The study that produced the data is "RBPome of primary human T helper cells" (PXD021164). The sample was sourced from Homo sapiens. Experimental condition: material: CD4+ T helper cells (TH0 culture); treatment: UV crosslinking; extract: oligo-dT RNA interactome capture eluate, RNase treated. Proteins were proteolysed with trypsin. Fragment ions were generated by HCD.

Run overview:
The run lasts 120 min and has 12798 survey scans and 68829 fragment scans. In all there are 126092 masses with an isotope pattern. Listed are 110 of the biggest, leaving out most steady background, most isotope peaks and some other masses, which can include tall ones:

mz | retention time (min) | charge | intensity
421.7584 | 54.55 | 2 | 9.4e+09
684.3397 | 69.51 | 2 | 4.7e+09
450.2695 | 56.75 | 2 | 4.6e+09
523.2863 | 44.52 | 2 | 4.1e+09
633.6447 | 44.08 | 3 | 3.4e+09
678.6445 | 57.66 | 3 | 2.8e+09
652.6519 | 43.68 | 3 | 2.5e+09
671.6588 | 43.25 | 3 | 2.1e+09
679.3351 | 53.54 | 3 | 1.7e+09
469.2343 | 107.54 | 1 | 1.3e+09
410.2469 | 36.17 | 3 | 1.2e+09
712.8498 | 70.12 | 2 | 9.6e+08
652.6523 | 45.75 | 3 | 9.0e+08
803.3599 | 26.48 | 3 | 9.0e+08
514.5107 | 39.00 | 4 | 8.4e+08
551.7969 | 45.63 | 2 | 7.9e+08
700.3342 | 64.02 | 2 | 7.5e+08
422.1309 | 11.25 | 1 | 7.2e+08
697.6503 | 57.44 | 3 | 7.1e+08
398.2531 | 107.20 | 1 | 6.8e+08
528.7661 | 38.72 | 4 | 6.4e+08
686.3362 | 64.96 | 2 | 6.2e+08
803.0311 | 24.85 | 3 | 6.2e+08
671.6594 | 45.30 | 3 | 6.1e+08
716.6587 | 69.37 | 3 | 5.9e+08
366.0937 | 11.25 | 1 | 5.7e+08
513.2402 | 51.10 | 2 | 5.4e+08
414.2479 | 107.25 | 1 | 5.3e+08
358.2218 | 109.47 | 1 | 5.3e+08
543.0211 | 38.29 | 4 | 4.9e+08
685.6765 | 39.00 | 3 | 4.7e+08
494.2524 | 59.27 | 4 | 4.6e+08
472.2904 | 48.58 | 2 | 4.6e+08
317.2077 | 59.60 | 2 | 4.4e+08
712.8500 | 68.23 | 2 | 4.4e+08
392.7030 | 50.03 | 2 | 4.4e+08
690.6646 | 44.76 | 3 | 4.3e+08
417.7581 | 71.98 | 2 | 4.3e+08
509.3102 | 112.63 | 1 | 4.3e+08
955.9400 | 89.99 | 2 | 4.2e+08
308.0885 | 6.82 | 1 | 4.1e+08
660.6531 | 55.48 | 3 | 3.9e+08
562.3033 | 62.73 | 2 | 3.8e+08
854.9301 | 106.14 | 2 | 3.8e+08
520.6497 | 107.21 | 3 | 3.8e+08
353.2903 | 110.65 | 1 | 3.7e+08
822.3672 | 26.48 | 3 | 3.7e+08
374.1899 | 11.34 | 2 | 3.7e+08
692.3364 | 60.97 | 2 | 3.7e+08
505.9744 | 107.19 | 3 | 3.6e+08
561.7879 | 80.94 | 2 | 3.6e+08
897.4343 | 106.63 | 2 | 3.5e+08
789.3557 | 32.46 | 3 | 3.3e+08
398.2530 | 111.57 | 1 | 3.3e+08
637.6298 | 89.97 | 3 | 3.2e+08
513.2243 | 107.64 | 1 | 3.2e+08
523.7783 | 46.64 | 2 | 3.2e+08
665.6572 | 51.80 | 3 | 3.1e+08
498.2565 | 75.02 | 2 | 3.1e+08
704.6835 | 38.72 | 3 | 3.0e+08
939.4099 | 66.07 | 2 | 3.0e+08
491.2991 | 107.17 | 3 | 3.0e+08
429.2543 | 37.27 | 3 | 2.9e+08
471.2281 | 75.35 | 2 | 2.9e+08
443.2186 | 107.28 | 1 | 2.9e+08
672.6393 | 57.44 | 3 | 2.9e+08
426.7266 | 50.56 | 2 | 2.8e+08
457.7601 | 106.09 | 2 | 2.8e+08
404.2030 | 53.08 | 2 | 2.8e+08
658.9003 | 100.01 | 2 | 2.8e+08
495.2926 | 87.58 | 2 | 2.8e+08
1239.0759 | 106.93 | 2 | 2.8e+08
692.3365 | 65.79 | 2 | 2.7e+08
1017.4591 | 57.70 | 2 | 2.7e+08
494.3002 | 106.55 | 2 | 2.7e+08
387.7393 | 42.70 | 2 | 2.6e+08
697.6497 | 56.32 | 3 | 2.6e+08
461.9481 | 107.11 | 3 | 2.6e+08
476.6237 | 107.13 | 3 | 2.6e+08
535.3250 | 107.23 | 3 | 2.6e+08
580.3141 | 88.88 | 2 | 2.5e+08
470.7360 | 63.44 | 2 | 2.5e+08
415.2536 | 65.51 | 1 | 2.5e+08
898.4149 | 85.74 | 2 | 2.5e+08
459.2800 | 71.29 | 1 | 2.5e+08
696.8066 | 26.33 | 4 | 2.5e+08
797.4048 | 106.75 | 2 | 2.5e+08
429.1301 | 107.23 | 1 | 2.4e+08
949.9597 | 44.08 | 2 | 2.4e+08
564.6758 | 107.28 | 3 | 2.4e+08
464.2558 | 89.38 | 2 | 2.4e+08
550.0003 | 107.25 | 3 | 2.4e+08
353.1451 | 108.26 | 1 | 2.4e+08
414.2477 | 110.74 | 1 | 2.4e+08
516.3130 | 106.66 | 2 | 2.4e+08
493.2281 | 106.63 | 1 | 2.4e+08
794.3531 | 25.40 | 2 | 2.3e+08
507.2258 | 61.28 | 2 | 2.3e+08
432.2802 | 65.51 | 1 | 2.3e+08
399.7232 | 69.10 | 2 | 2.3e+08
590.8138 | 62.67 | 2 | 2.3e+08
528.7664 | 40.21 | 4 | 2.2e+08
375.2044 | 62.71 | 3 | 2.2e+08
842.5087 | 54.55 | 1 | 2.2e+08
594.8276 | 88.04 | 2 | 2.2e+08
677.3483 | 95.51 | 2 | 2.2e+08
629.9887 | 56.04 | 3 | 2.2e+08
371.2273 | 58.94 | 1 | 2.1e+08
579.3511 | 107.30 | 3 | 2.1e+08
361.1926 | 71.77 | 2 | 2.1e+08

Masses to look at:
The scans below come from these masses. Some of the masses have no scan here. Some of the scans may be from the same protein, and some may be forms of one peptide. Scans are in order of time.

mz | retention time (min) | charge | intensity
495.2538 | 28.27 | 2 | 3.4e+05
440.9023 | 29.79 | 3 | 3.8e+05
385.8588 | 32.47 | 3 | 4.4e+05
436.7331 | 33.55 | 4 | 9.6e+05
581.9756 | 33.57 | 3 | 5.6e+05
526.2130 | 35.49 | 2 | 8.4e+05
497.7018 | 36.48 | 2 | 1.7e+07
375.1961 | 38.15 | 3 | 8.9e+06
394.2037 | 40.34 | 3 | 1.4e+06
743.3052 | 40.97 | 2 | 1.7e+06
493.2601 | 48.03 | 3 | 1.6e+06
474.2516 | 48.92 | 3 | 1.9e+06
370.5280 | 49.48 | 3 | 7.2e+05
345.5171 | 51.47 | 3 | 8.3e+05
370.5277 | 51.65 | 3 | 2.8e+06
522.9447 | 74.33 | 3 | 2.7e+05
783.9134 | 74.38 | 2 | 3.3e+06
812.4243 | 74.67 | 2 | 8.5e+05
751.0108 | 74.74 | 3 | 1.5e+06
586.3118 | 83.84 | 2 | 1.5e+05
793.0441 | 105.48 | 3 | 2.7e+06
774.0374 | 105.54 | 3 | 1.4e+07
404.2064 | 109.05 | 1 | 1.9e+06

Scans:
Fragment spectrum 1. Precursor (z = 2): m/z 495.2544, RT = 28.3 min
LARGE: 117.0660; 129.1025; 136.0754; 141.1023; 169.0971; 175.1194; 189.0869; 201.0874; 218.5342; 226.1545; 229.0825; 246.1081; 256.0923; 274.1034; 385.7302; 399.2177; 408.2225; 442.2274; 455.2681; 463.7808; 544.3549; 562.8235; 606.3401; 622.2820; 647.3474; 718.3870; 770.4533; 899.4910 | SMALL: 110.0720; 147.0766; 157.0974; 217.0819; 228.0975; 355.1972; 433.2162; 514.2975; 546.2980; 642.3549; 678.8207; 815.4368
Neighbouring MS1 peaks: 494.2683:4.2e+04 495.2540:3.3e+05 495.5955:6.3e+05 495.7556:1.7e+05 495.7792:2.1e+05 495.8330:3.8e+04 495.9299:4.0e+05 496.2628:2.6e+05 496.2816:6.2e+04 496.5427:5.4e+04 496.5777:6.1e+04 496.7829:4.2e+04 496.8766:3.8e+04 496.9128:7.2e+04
Candidates, best first:
#1 SSPATAD[+57.0215]KR (prob. 0.60)
#2 SSPATADK[+57.0215]R (prob. 0.10)
These differ only in where the modification sits.
Protein: Protein Shroom3 (SHROOM3, Q8TF72), if the peptide is right
Fragment annotation, assuming the first:
| m/z | ion |
|---|---|
| 647.3474 | y5 |
| 408.2225 | y7(2+) |
| 175.1194 | y1 |
| 399.2177 | y7-H2O(2+) |
| 718.3870 | y6 |
| 815.4368 | y7 |
| 147.0766 | a2 |
| 546.2980 | y4 |

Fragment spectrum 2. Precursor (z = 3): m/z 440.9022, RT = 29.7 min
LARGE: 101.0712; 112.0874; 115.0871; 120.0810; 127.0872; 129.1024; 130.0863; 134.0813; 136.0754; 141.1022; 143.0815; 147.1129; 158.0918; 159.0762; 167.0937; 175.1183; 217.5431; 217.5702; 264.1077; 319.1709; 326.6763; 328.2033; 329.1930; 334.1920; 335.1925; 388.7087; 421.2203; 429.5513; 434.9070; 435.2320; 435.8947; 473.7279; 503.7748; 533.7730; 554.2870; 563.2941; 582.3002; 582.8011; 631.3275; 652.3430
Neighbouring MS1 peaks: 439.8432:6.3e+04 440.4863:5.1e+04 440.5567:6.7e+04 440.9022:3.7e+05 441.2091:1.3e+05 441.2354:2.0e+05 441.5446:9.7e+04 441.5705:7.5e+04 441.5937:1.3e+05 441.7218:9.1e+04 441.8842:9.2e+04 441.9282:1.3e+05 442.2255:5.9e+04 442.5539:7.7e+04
Candidates, best first:
#1 [+57.0215]-RPQYRPQYR (prob. 0.30)
Protein: Y-box-binding protein 3 (YBX3, P16989), if the peptide is right
Fragment annotation:
| m/z | ion |
|---|---|
| 435.2320 | parent-NH3(3+) |
| 175.1183 | y1 |
| 554.2870 | y8(2+) |
| 136.0754 | imm. Y |
| 563.2941 | y4 |
| 112.0874 | imm. R-NH3 |
| 101.0712 | imm. Q |
| 434.9070 | parent-H2O(3+) |
| 158.0918 | y1-NH3 |

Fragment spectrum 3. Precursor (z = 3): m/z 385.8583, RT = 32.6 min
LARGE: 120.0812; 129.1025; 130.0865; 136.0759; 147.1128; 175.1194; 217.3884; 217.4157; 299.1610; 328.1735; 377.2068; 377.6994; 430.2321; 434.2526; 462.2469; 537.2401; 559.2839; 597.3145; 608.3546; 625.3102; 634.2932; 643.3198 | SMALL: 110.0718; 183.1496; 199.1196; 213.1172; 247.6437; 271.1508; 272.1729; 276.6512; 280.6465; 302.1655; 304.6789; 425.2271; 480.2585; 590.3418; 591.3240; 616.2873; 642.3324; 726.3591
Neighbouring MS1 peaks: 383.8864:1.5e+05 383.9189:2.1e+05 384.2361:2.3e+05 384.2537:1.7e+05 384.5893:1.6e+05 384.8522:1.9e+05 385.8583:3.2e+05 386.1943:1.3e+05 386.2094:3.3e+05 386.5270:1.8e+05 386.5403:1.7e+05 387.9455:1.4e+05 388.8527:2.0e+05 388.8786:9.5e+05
Candidates, best first:
#1 NRGPPPSW[+31.9898]GR (prob. 0.85)
Protein: Serine/arginine-rich splicing factor 3 (SRSF3, P84103)
Fragment annotation:
| m/z | ion |
|---|---|
| 328.1735 | b3 |
| 175.1194 | y1 |
| 634.2932 | y5 |
| 537.2401 | y4 |
| 213.1172 | b4(2+) |
| 425.2271 | b4 |
| 616.2873 | y5-H2O |
| 271.1508 | b2 |

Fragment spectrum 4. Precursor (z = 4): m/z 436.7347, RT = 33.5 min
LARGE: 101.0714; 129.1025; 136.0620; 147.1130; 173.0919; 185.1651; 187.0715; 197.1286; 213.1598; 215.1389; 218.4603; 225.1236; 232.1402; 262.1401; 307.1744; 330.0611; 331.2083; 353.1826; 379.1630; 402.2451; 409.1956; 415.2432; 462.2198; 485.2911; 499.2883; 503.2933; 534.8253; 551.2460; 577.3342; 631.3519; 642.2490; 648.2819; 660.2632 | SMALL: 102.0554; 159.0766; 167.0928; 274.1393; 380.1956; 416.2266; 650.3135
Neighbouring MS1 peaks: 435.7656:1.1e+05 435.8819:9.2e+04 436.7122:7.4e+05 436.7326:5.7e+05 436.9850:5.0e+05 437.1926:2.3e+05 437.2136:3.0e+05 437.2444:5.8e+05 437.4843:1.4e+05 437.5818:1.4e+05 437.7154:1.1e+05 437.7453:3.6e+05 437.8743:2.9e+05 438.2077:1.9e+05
Candidates, best first:
#1 GPPRPRPAPAVGEAEDK (prob. 0.90)
Protein: Y-box-binding protein 3 (YBX3, P16989)
Fragment annotation:
| m/z | ion |
|---|---|
| 499.2883 | b10(2+) |
| 415.2432 | b8(2+) |
| 648.2819 | y6 |
| 129.1025 | y1-H2O |
| 462.2198 | y4 |
| 147.1130 | y1 |
| 577.3342 | b12(2+) |
| 262.1401 | y2 |
| 102.0554 | imm. E |

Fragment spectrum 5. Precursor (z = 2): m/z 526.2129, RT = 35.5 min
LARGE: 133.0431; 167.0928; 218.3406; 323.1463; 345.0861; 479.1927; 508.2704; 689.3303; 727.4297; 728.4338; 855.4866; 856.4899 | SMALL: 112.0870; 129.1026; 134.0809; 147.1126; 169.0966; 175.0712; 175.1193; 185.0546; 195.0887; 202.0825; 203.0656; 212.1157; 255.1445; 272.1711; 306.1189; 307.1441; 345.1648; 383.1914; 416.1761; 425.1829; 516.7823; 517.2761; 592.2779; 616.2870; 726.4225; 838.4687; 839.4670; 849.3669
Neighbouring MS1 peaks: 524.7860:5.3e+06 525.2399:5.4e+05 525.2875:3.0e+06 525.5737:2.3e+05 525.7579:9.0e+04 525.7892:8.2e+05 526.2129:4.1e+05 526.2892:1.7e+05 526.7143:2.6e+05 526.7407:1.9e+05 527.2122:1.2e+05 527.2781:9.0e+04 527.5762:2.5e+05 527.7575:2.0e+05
Candidates, best first:
#1 DSC[+57.0215]PLD[+57.0215]C[+57.0215]K (prob. 0.90)
Protein: Serine/arginine-rich splicing factor 3 (SRSF3, P84103)
Fragment annotation:
| m/z | ion |
|---|---|
| 689.3303 | y5 |
| 133.0431 | imm. C(cam) |
| 345.0861 | b3-H2O |
| 479.1927 | y3 |
| 129.1026 | y1-H2O |
| 425.1829 | y6(2+) |
| 592.2779 | y4 |
| 175.0712 | a2 |
| 345.1648 | y5(2+) |
| 383.1914 | int. PLD[+57.0215] |
| 147.1126 | y1 |
| 849.3669 | y6 |
| 307.1441 | y2 |
| 203.0656 | b2 |
| 416.1761 | y6-H2O(2+) |
| 185.0546 | b2-H2O |

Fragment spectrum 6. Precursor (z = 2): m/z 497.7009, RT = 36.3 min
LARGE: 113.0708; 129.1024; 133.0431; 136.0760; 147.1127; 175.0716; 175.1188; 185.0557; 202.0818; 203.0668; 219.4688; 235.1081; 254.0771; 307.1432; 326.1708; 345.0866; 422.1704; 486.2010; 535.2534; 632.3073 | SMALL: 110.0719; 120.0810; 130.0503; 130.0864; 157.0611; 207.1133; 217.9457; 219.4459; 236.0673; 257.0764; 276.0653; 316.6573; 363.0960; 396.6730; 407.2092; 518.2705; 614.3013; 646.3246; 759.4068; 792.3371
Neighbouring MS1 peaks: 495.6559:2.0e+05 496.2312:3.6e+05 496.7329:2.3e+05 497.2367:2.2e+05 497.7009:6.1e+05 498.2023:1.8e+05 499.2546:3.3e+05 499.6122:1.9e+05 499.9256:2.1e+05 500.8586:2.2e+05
Against scan 5, this peptide measures about 57.02 Da lighter. Shared peaks include scan 5's b2, y1 and y2. Shifted by that mass, divided by the ion's charge: scan 5's y3 to 422.1704, y4 to 535.2534, y5 to 632.3073, y5(2+) to 316.6573, y6 to 792.3371.
Candidates, best first:
#1 DSC[+57.0215]PLDC[+57.0215]K (prob. 0.99)
Protein: Serine/arginine-rich splicing factor 3 (SRSF3, P84103)
Fragment annotation:
| m/z | ion |
|---|---|
| 632.3073 | y5 |
| 133.0431 | imm. C(cam) |
| 307.1432 | y2 |
| 345.0866 | b3-H2O |
| 129.1024 | y1-H2O |
| 175.0716 | a2 |
| 422.1704 | y3 |
| 147.1127 | y1 |
| 535.2534 | y4 |
| 486.2010 | int. C[+57.0215]PLD |
| 326.1708 | int. PLD |
| 203.0668 | b2 |
| 185.0557 | b2-H2O |
| 396.6730 | y6(2+) |
| 792.3371 | y6 |
| 614.3013 | y5-H2O |
| 363.0960 | b3 |
| 316.6573 | y5(2+) |
| 130.0864 | y1-NH3 |
| 276.0653 | int. DC[+57.0215] |

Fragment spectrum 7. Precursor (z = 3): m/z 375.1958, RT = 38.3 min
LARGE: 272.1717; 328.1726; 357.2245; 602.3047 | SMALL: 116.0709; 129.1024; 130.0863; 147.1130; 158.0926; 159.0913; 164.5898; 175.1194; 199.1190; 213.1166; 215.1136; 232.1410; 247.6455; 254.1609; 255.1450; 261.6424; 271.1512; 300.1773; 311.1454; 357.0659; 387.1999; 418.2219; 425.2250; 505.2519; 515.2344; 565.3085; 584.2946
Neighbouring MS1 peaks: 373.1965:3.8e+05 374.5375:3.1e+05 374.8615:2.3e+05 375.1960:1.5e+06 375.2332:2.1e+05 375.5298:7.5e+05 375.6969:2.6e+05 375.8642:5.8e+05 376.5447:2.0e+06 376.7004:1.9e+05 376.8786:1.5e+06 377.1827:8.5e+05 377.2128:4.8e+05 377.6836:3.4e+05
Relative to scan 3, the neutral mass is about 31.99 Da lighter. Shared peaks include scan 3's b2, b3, b4, b4(2+) and y1. Moved by the same mass: that scan's y4 to 505.2519, y5 to 602.3047.
Candidates, best first:
#1 NRGPPPSWGR (prob. 0.99)
Protein: Serine/arginine-rich splicing factor 3 (SRSF3, P84103)
Fragment annotation:
| m/z | ion |
|---|---|
| 328.1726 | b3 |
| 602.3047 | y5 |
| 584.2946 | y5-H2O |
| 505.2519 | y4 |
| 175.1194 | y1 |
| 213.1166 | b4(2+) |
| 425.2250 | b4 |
| 158.0926 | y1-NH3 |
| 261.6424 | b5(2+) |
| 418.2219 | y3 |
| 271.1512 | b2 |
| 164.5898 | b3(2+) |
| 159.0913 | imm. W |
| 300.1773 | a3 |
| 215.1136 | y2-NH3 |
| 232.1410 | y2 |
| 311.1454 | b3-NH3 |

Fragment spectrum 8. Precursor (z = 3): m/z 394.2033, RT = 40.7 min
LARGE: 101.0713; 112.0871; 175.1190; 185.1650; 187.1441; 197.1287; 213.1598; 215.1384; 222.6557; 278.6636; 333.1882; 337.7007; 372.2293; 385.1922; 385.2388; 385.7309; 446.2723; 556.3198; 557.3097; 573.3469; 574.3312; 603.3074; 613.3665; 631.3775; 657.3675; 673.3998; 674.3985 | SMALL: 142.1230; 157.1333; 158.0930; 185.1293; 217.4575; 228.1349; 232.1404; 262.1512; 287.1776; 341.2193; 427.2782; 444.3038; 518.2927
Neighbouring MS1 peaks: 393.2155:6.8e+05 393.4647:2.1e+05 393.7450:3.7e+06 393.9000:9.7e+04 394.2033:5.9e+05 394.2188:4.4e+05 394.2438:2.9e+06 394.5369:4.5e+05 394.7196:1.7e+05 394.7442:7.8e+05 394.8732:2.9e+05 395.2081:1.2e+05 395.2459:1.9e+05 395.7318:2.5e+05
Candidates, best first: unassigned

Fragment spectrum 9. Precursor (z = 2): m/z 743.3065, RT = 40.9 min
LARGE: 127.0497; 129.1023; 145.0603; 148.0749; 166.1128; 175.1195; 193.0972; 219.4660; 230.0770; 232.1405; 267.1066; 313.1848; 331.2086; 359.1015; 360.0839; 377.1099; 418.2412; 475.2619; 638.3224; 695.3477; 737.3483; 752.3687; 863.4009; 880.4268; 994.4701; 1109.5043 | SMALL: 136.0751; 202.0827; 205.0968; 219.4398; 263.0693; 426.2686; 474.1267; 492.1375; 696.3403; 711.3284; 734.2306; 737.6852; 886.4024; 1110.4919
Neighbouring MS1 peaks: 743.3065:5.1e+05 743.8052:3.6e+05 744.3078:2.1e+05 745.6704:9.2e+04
Candidates, best first:
#1 [+57.0215]-DGM[+15.9949]DNQGGYGSVGR (prob. 0.40)
#2 D[+57.0215]GM[+15.9949]DNQGGYGSVGR (prob. 0.30)
These differ only in where the modification sits.
Protein: Heterogeneous nuclear ribonucleoprotein H3 (HNRNPH3, P31942), if the peptide is right
Fragment annotation, assuming the first:
| m/z | ion |
|---|---|
| 752.3687 | y8 |
| 232.1405 | y2 |
| 475.2619 | y5 |
| 230.0770 | b2 |
| 695.3477 | y7 |
| 880.4268 | y9 |
| 175.1195 | y1 |
| 638.3224 | y6 |
| 1109.5043 | y11 |
| 331.2086 | y3 |
| 994.4701 | y10 |
| 359.1015 | b3-H2O |
| 418.2412 | y4 |
| 377.1099 | b3 |
| 145.0603 | a1 |
| 863.4009 | y9-NH3 |
| 136.0751 | imm. Y |
| 263.0693 | int. M[+15.9949]D |
| 492.1375 | b4 |
| 474.1267 | b4-H2O |
| 202.0827 | a2 |

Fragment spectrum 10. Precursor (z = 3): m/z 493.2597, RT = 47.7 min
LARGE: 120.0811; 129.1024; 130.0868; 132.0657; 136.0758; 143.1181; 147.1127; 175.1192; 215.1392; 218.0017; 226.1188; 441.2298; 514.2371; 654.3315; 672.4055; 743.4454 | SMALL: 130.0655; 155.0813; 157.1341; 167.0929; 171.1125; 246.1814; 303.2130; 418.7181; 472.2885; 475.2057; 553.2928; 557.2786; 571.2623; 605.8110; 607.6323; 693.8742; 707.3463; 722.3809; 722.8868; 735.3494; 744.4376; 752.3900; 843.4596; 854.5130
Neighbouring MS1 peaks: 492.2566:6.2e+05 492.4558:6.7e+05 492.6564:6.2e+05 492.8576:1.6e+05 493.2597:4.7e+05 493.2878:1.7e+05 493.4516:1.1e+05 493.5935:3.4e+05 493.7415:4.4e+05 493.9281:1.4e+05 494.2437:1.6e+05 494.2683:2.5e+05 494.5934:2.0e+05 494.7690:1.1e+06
Candidates, best first:
#1 GLPPH[+57.0215]TTDQDLVK (prob. 0.20)
#2 GLPPHTTDQD[+57.0215]LVK (prob. 0.10)
#3 GLPPHTTD[+57.0215]QDLVK (prob. 0.05)
These differ only in where the modification sits.
Protein: RNA-binding motif, single-stranded-interacting protein 1 (RBMS1, P29558), if the peptide is right
Fragment annotation, assuming the first:
| m/z | ion |
|---|---|
| 143.1181 | a2 |
| 129.1024 | y1-H2O |
| 147.1127 | y1 |
| 130.0868 | y1-NH3 |
| 654.3315 | y11(2+) |
| 605.8110 | y10(2+) |
| 171.1125 | b2 |
| 557.2786 | y9(2+) |
| 246.1814 | y2 |

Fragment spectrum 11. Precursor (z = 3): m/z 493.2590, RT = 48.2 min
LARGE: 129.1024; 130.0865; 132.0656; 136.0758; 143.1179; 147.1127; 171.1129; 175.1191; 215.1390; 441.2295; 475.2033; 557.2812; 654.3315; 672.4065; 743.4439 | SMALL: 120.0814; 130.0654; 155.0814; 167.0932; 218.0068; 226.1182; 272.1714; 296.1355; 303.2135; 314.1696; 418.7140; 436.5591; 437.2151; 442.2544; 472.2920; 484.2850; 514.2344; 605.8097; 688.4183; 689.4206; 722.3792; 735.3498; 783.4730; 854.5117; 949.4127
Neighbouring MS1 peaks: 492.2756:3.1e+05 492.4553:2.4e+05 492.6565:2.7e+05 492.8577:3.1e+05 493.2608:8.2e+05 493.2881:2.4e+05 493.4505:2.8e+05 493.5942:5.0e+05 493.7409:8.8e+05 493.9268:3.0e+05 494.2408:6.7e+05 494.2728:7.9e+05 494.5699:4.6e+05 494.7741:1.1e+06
Candidates, best first:
#1 GLPPH[+57.0215]TTDQDLVK (prob. 0.20)
#2 GLPPHTTDQD[+57.0215]LVK (prob. 0.10)
#3 GLPPHTTD[+57.0215]QDLVK (prob. 0.05)
These differ only in where the modification sits.
Protein: RNA-binding motif, single-stranded-interacting protein 1 (RBMS1, P29558), if the peptide is right
Fragment annotation, assuming the first:
| m/z | ion |
|---|---|
| 143.1179 | a2 |
| 129.1024 | y1-H2O |
| 147.1127 | y1 |
| 654.3315 | y11(2+) |
| 130.0865 | y1-NH3 |
| 557.2812 | y9(2+) |
| 171.1129 | b2 |
| 605.8097 | y10(2+) |
| 436.5591 | y11(3+) |

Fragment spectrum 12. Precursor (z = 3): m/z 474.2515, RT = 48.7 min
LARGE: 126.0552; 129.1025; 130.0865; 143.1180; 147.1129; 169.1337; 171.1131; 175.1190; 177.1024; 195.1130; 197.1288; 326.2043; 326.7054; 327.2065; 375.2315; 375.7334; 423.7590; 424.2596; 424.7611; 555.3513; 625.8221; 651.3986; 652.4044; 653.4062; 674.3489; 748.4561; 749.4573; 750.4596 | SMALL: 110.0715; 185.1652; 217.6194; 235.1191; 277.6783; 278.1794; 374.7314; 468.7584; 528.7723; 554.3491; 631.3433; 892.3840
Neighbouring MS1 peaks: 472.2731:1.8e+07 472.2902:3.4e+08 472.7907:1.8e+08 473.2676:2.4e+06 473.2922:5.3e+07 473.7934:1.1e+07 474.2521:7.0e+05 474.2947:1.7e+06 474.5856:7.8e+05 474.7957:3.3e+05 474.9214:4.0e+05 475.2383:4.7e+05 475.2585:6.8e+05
Candidates, best first:
#1 GLPPHTTDQDLVK (prob. 0.90)
Protein: RNA-binding motif, single-stranded-interacting protein 1 (RBMS1, P29558)
Fragment annotation:
| m/z | ion |
|---|---|
| 143.1180 | a2 |
| 147.1129 | y1 |
| 625.8221 | y11(2+) |
| 129.1025 | y1-H2O |
| 171.1131 | b2 |
| 130.0865 | y1-NH3 |
| 528.7723 | y9(2+) |
| 110.0715 | imm. H |

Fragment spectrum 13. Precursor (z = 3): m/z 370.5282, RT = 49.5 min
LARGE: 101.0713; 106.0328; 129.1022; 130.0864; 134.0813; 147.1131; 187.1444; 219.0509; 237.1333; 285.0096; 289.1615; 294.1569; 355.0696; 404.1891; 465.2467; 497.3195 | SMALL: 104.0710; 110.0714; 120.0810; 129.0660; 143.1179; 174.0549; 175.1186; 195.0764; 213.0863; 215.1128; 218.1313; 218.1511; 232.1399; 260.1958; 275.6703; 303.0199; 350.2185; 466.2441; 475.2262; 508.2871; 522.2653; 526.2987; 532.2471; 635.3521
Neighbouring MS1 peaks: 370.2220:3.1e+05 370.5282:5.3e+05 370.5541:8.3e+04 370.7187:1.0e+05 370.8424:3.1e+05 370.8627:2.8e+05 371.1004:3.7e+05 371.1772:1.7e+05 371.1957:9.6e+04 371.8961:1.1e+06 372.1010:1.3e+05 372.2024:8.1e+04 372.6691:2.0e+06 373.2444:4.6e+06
Candidates, best first:
#1 VHIDIGAD[+57.0215]GR (prob. 0.60)
Protein: Heterogeneous nuclear ribonucleoprotein H3 (HNRNPH3, P31942), if the peptide is right
Fragment annotation:
| m/z | ion |
|---|---|
| 404.1891 | y3 |
| 465.2467 | b4 |
| 237.1333 | b2 |
| 110.0714 | imm. H |
| 215.1128 | y2-NH3 |
| 475.2262 | y4 |
| 175.1186 | y1 |
| 350.2185 | b3 |
| 232.1399 | y2 |
| 532.2471 | y5 |
| 635.3521 | b6 |

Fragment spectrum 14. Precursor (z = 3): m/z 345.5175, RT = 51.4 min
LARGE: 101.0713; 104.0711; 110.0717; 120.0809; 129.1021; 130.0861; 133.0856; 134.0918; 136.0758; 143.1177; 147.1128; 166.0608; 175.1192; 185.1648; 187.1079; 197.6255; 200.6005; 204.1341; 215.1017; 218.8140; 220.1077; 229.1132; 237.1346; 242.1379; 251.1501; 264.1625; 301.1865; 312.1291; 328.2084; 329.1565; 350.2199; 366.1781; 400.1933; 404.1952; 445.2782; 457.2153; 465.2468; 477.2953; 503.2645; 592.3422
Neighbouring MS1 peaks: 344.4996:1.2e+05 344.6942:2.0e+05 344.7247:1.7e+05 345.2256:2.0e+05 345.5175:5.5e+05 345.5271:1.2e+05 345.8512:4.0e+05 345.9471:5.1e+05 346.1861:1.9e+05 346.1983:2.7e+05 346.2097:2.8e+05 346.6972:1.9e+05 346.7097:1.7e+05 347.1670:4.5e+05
Candidates, best first:
#1 VHIDIGAD[-18.0106]GR (prob. 0.85)
Protein: Heterogeneous nuclear ribonucleoprotein H3 (HNRNPH3, P31942)
Fragment annotation:
| m/z | ion |
|---|---|
| 457.2153 | y5 |
| 329.1565 | y3 |
| 465.2468 | b4 |
| 237.1346 | b2 |
| 400.1933 | y4 |
| 110.0717 | imm. H |
| 366.1781 | int. HID |
| 175.1192 | y1 |
| 350.2199 | b3 |
| 200.6005 | y4(2+) |
| 312.1291 | y3-NH3 |
| 220.1077 | y5-H2O(2+) |
| 251.1501 | int. HI |
| 229.1132 | y5(2+) |

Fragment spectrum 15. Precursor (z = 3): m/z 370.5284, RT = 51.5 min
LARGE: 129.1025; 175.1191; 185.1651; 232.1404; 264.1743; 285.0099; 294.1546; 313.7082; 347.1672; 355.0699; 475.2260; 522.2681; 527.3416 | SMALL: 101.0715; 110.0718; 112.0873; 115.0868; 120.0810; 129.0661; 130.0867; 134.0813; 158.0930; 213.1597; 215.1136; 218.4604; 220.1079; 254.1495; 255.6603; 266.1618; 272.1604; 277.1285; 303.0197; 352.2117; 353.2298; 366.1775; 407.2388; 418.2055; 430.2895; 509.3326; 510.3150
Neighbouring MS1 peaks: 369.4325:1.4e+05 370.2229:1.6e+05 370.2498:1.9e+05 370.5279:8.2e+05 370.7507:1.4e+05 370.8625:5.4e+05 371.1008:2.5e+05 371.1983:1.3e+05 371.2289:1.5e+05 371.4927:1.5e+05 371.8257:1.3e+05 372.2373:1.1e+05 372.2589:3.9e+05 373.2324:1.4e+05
Candidates, best first:
#1 VH[+57.0215]IDIGADGR (prob. 0.50)
#2 [+57.0215]-VHIDIGADGR (prob. 0.25)
These differ only in where the modification sits.
Protein: Heterogeneous nuclear ribonucleoprotein H3 (HNRNPH3, P31942), if the peptide is right
Fragment annotation, assuming the first:
| m/z | ion |
|---|---|
| 232.1404 | y2 |
| 175.1191 | y1 |
| 522.2681 | b4 |
| 347.1672 | y3 |
| 475.2260 | y5 |
| 294.1546 | b2 |
| 418.2055 | y4 |
| 158.0930 | y1-NH3 |
| 407.2388 | b3 |
| 112.0873 | imm. R-NH3 |
| 110.0718 | imm. H |
| 266.1618 | a2 |
| 215.1136 | y2-NH3 |

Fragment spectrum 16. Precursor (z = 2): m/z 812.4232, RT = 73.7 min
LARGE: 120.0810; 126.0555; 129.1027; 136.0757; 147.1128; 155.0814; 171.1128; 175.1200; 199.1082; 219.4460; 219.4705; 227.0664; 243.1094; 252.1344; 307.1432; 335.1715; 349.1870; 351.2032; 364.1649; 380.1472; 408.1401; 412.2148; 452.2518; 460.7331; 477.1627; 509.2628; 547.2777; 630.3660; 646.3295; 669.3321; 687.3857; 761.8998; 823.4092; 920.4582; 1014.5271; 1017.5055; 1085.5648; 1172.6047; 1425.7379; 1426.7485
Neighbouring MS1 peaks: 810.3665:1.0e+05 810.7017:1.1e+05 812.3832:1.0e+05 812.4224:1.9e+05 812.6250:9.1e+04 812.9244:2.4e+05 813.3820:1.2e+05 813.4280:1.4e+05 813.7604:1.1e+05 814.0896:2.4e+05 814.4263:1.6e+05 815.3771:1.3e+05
Candidates, best first:
#1 TPPGVSAPTE[+57.0215]PLLC[+57.0215]K (prob. 0.65)
Protein: RNA-binding motif, single-stranded-interacting protein 1 (RBMS1, P29558), if the peptide is right
Fragment annotation:
| m/z | ion |
|---|---|
| 171.1128 | a2 |
| 761.8998 | y14(2+) |
| 1014.5271 | y8 |
| 199.1082 | b2 |
| 1426.7485 | y13 M+1 |
| 1425.7379 | y13 |
| 1172.6047 | y10 |
| 129.1027 | y1-H2O |
| 307.1432 | y2 |
| 335.1715 | b4-H2O |
| 630.3660 | y5 |
| 351.2032 | int. PPGV |
| 452.2518 | b5 |
| 1085.5648 | y9 |
| 252.1344 | int. PPG |
| 147.1128 | y1 |

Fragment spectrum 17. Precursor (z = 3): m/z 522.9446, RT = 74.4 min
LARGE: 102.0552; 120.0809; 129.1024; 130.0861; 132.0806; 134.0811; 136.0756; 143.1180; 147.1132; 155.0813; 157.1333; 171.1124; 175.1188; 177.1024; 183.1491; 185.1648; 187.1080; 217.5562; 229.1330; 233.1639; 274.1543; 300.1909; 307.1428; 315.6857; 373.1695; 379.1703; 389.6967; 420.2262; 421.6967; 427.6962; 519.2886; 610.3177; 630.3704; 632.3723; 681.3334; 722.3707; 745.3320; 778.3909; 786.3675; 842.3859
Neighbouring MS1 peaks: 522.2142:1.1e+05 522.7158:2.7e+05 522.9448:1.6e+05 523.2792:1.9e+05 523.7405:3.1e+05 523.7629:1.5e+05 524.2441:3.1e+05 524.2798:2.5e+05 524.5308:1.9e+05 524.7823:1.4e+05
Candidates, best first:
#1 TPPGVSAPTEPLLC[+57.0215]K (prob. 0.90)
Protein: RNA-binding motif, single-stranded-interacting protein 1 (RBMS1, P29558)
Fragment annotation:
| m/z | ion |
|---|---|
| 129.1024 | y1-H2O |
| 630.3704 | y5 |
| 147.1132 | y1 |
| 102.0552 | imm. E |
| 420.2262 | y3 |
| 171.1124 | a2 |
| 130.0861 | y1-NH3 |
| 315.6857 | y5(2+) |
| 307.1428 | y2 |
| 610.3177 | b7 |

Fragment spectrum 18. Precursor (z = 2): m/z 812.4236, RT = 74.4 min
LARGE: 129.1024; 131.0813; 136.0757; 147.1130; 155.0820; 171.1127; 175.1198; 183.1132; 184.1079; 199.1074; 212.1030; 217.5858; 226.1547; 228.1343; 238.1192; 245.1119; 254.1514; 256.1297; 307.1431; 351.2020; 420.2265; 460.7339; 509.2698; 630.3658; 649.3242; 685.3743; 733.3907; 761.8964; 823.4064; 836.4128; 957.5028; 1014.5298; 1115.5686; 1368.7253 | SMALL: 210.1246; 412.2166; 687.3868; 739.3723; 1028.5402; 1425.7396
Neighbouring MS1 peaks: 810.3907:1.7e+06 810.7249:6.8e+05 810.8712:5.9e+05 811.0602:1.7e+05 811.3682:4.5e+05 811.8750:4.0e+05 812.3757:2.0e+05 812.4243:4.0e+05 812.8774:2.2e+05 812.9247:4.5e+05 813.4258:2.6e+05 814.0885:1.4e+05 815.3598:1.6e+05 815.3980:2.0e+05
Compared with scan 17, this peptide measures about 57.02 Da heavier. Recurring here: that scan's y1, y2, y3 and y5.
Candidates, best first:
#1 [+57.0215]-TPPGVSAPTEPLLC[+57.0215]K (prob. 0.65)
Protein: RNA-binding motif, single-stranded-interacting protein 1 (RBMS1, P29558), if the peptide is right
Fragment annotation:
| m/z | ion |
|---|---|
| 733.3907 | y14(2+) |
| 228.1343 | a2 |
| 630.3658 | y5 |
| 1368.7253 | y13 |
| 957.5028 | y8 |
| 307.1431 | y2 |
| 171.1127 | int. PT-CO |
| 131.0813 | a1 |
| 256.1297 | b2 |
| 509.2698 | b5 |
| 129.1024 | y1-H2O |
| 199.1074 | int. PT |
| 351.2020 | int. PPGV |
| 1115.5686 | y10 |
| 155.0820 | int. PG |
| 147.1130 | y1 |
| 420.2265 | y3 |
| 238.1192 | b2-H2O |
| 254.1514 | int. PGV |
| 649.3242 | b7-H2O |
| 412.2166 | int. PGVSA |
| 1028.5402 | y9 |

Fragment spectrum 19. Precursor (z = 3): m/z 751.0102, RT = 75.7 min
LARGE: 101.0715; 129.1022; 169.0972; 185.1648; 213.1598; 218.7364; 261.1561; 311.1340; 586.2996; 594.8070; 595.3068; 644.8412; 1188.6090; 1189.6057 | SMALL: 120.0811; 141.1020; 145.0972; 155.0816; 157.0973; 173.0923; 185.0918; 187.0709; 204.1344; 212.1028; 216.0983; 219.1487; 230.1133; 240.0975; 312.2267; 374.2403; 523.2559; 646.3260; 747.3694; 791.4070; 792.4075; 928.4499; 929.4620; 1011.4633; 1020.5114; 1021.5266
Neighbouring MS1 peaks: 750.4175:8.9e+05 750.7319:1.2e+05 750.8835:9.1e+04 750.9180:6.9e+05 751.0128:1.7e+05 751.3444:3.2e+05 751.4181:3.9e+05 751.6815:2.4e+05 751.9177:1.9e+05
Candidates, best first:
#1 ATGEADVEFVTH[+57.0215]EDAVAAM[+15.9949]SK (prob. 0.15)
#2 ATGEADVEFVTHE[+57.0215]DAVAAM[+15.9949]SK (prob. 0.05)
#3 ATGE[+57.0215]ADVEFVTHEDAVAAM[+15.9949]SK (prob. 0.05)
These differ only in where the modification sits.
Protein: Heterogeneous nuclear ribonucleoprotein H3 (HNRNPH3, P31942), if the peptide is right
Fragment annotation, assuming the first:
| m/z | ion |
|---|---|
| 129.1022 | y1-H2O |
| 1011.4633 | y18(2+) |
| 230.1133 | b3 |
| 212.1028 | b3-H2O |
| 173.0923 | b2 |
| 155.0816 | b2-H2O |
| 523.2559 | y5 |
| 120.0811 | imm. F |
| 145.0972 | a2 |

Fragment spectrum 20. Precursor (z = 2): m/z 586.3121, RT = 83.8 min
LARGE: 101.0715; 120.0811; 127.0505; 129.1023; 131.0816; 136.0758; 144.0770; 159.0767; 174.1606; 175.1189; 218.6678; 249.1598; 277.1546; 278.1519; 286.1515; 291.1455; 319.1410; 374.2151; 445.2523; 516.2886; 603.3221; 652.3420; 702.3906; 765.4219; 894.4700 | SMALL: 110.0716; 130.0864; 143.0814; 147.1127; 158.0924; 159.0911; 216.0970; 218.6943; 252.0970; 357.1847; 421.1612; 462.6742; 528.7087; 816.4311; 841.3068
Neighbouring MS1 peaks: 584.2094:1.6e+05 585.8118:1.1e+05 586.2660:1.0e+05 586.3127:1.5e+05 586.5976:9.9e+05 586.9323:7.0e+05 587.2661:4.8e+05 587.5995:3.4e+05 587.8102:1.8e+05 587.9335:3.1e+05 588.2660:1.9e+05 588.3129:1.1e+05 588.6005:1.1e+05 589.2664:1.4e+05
Candidates, best first:
#1 YIEIFRSSR via the M+1 peak (prob. 0.90)
Protein: Heterogeneous nuclear ribonucleoprotein H3 (HNRNPH3, P31942)
Fragment annotation:
| m/z | ion |
|---|---|
| 249.1598 | a2 |
| 136.0758 | imm. Y |
| 120.0811 | imm. F |
| 175.1189 | y1 |
| 894.4700 | y7 |
| 374.2151 | y6-H2O(2+) |
| 652.3420 | y5 |
| 765.4219 | y6 |
| 277.1546 | b2 |
| 158.0924 | y1-NH3 |

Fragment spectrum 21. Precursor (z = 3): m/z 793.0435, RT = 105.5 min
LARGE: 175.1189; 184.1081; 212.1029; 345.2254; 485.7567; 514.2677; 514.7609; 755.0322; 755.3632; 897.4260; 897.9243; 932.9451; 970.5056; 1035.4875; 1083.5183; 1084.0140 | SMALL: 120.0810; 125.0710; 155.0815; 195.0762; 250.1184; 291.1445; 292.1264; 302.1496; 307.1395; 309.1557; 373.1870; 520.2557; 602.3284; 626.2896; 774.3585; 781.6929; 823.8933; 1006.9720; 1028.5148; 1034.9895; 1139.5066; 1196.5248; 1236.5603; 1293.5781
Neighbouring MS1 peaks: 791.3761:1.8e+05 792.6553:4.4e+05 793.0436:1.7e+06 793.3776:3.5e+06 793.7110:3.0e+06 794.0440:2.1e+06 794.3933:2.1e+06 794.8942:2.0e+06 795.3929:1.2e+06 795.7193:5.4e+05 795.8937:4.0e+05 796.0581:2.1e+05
Candidates, best first:
#1 NPPGFAFVE[+57.0215]FEDPRDAADAVR (prob. 0.25)
#2 NPPGFAFVEFE[+57.0215]DPRDAADAVR (prob. 0.25)
#3 NPPGFAFVEFED[+57.0215]PRDAADAVR (prob. 0.20)
These differ only in where the modification sits.
Protein: Serine/arginine-rich splicing factor 3 (SRSF3, P84103), if the peptide is right
Fragment annotation, assuming the first:
| m/z | ion |
|---|---|
| 485.7567 | y9(2+) |
| 1084.0140 | y19(2+) M+1 |
| 184.1081 | a2 |
| 1083.5183 | y19(2+) |
| 755.3632 | y20(3+) M+1 |
| 345.2254 | y3 |
| 212.1029 | b2 |
| 897.9243 | y15(2+) M+1 |
| 1035.4875 | y18(2+) M+1 |
| 970.5056 | y9 |
| 932.9451 | y16(2+) |
| 175.1189 | y1 |
| 755.0322 | y20(3+) |
| 897.4260 | y15(2+) |
| 120.0810 | imm. F |
| 1034.9895 | y18(2+) |
| 823.8933 | y14(2+) |
| 155.0815 | int. PG |
| 302.1496 | int. PGF |
| 291.1445 | b3-H2O |
| 626.2896 | int. PRDAAD |
| 774.3585 | y13(2+) |
| 520.2557 | int. PGFAF |
| 373.1870 | int. PGFA |
| 309.1557 | b3 |
| 292.1264 | b3-NH3 |
| 195.0762 | b2-NH3 |
| 602.3284 | y6 |

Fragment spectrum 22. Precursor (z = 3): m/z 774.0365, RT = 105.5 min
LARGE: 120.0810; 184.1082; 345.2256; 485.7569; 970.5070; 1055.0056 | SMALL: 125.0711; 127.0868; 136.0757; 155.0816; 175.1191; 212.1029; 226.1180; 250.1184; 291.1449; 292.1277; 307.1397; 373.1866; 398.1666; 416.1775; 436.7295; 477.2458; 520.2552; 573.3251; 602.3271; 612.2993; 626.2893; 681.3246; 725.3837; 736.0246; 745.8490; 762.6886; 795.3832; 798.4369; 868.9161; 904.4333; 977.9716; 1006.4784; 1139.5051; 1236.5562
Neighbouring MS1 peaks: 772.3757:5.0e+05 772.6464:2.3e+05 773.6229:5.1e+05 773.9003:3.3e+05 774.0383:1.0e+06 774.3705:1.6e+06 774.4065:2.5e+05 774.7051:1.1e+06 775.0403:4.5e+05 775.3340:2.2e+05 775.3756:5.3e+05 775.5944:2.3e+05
Candidates, best first:
#1 NPPGFAFVEFEDPRDAADAVR (prob. 0.99)
Protein: Serine/arginine-rich splicing factor 3 (SRSF3, P84103)
Fragment annotation:
| m/z | ion |
|---|---|
| 485.7569 | y9(2+) |
| 1055.0056 | y19(2+) |
| 184.1082 | a2 |
| 120.0810 | imm. F |
| 345.2256 | y3 |
| 970.5070 | y9 |
| 904.4333 | y16(2+) |
| 868.9161 | y15(2+) |
| 736.0246 | y20(3+) |
| 212.1029 | b2 |
| 175.1191 | y1 |
| 1006.4784 | y18(2+) |
| 626.2893 | int. PRDAAD |
| 127.0868 | int. PG-CO |
| 795.3832 | y14(2+) |
| 155.0816 | int. PG |
| 602.3271 | y6 |
| 745.8490 | y13(2+) |
| 291.1449 | b3-H2O |
| 520.2552 | int. PGFAF |
| 292.1277 | b3-NH3 |
| 681.3246 | y12(2+) |
| 977.9716 | y17(2+) |
| 477.2458 | y9-NH3(2+) |
| 373.1866 | int. PGFA |

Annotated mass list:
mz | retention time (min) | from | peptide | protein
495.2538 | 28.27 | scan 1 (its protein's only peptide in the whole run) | SSPATAD[+57.0215]KR (uncertain) | SHROOM3, if the peptide is right (rests on one peptide)
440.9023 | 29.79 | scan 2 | [+57.0215]-RPQYRPQYR (only a guess) | YBX3, if the peptide is right
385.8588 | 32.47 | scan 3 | NRGPPPSW[+31.9898]GR | SRSF3
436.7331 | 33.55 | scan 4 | GPPRPRPAPAVGEAEDK | YBX3
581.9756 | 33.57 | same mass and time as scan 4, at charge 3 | GPPRPRPAPAVGEAEDK | YBX3
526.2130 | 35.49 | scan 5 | DSC[+57.0215]PLD[+57.0215]C[+57.0215]K | SRSF3
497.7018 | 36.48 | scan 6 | DSC[+57.0215]PLDC[+57.0215]K | SRSF3
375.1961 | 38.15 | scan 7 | NRGPPPSWGR | SRSF3
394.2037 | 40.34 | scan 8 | not assigned | -
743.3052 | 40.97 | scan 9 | [+57.0215]-DGM[+15.9949]DNQGGYGSVGR (only a guess) | HNRNPH3, if the peptide is right
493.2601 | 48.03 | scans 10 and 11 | GLPPH[+57.0215]TTDQDLVK (only a guess) | RBMS1, if the peptide is right
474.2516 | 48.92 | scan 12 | GLPPHTTDQDLVK | RBMS1
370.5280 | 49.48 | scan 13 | VHIDIGAD[+57.0215]GR (uncertain) | HNRNPH3, if the peptide is right
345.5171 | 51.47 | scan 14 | VHIDIGAD[-18.0106]GR | HNRNPH3
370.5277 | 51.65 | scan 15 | VH[+57.0215]IDIGADGR (uncertain) | HNRNPH3, if the peptide is right
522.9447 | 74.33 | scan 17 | TPPGVSAPTEPLLC[+57.0215]K | RBMS1
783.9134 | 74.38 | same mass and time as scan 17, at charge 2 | TPPGVSAPTEPLLC[+57.0215]K | RBMS1
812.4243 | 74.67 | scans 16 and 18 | TPPGVSAPTE[+57.0215]PLLC[+57.0215]K (uncertain) | RBMS1, if the peptide is right
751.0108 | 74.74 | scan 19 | ATGEADVEFVTH[+57.0215]EDAVAAM[+15.9949]SK (only a guess) | HNRNPH3, if the peptide is right
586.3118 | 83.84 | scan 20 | YIEIFRSSR via the M+1 peak | HNRNPH3
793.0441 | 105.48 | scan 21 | NPPGFAFVE[+57.0215]FEDPRDAADAVR (only a guess) | SRSF3, if the peptide is right
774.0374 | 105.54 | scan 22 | NPPGFAFVEFEDPRDAADAVR | SRSF3
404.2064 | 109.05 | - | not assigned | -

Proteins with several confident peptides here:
- Scans 3, 5, 6, 7 and 22: 3 peptides of Serine/arginine-rich splicing factor 3 (SRSF3, P84103). These scans cover residues 4-11, 44-64 and 89-98 of its 164 residues. Scan 21 may belong here too.
- Scans 12 and 17: 2 peptides of RNA-binding motif, single-stranded-interacting protein 1 (RBMS1, P29558). These scans cover residues 68-80 and 208-222 of its 406 residues. Scans 10, 11, 16 and 18 may belong here too.
- Scans 14 and 20: 2 peptides of Heterogeneous nuclear ribonucleoprotein H3 (HNRNPH3, P31942). These scans cover residues 85-93 and 223-232 of its 346 residues. Scans 9, 13, 15 and 19 may belong here too.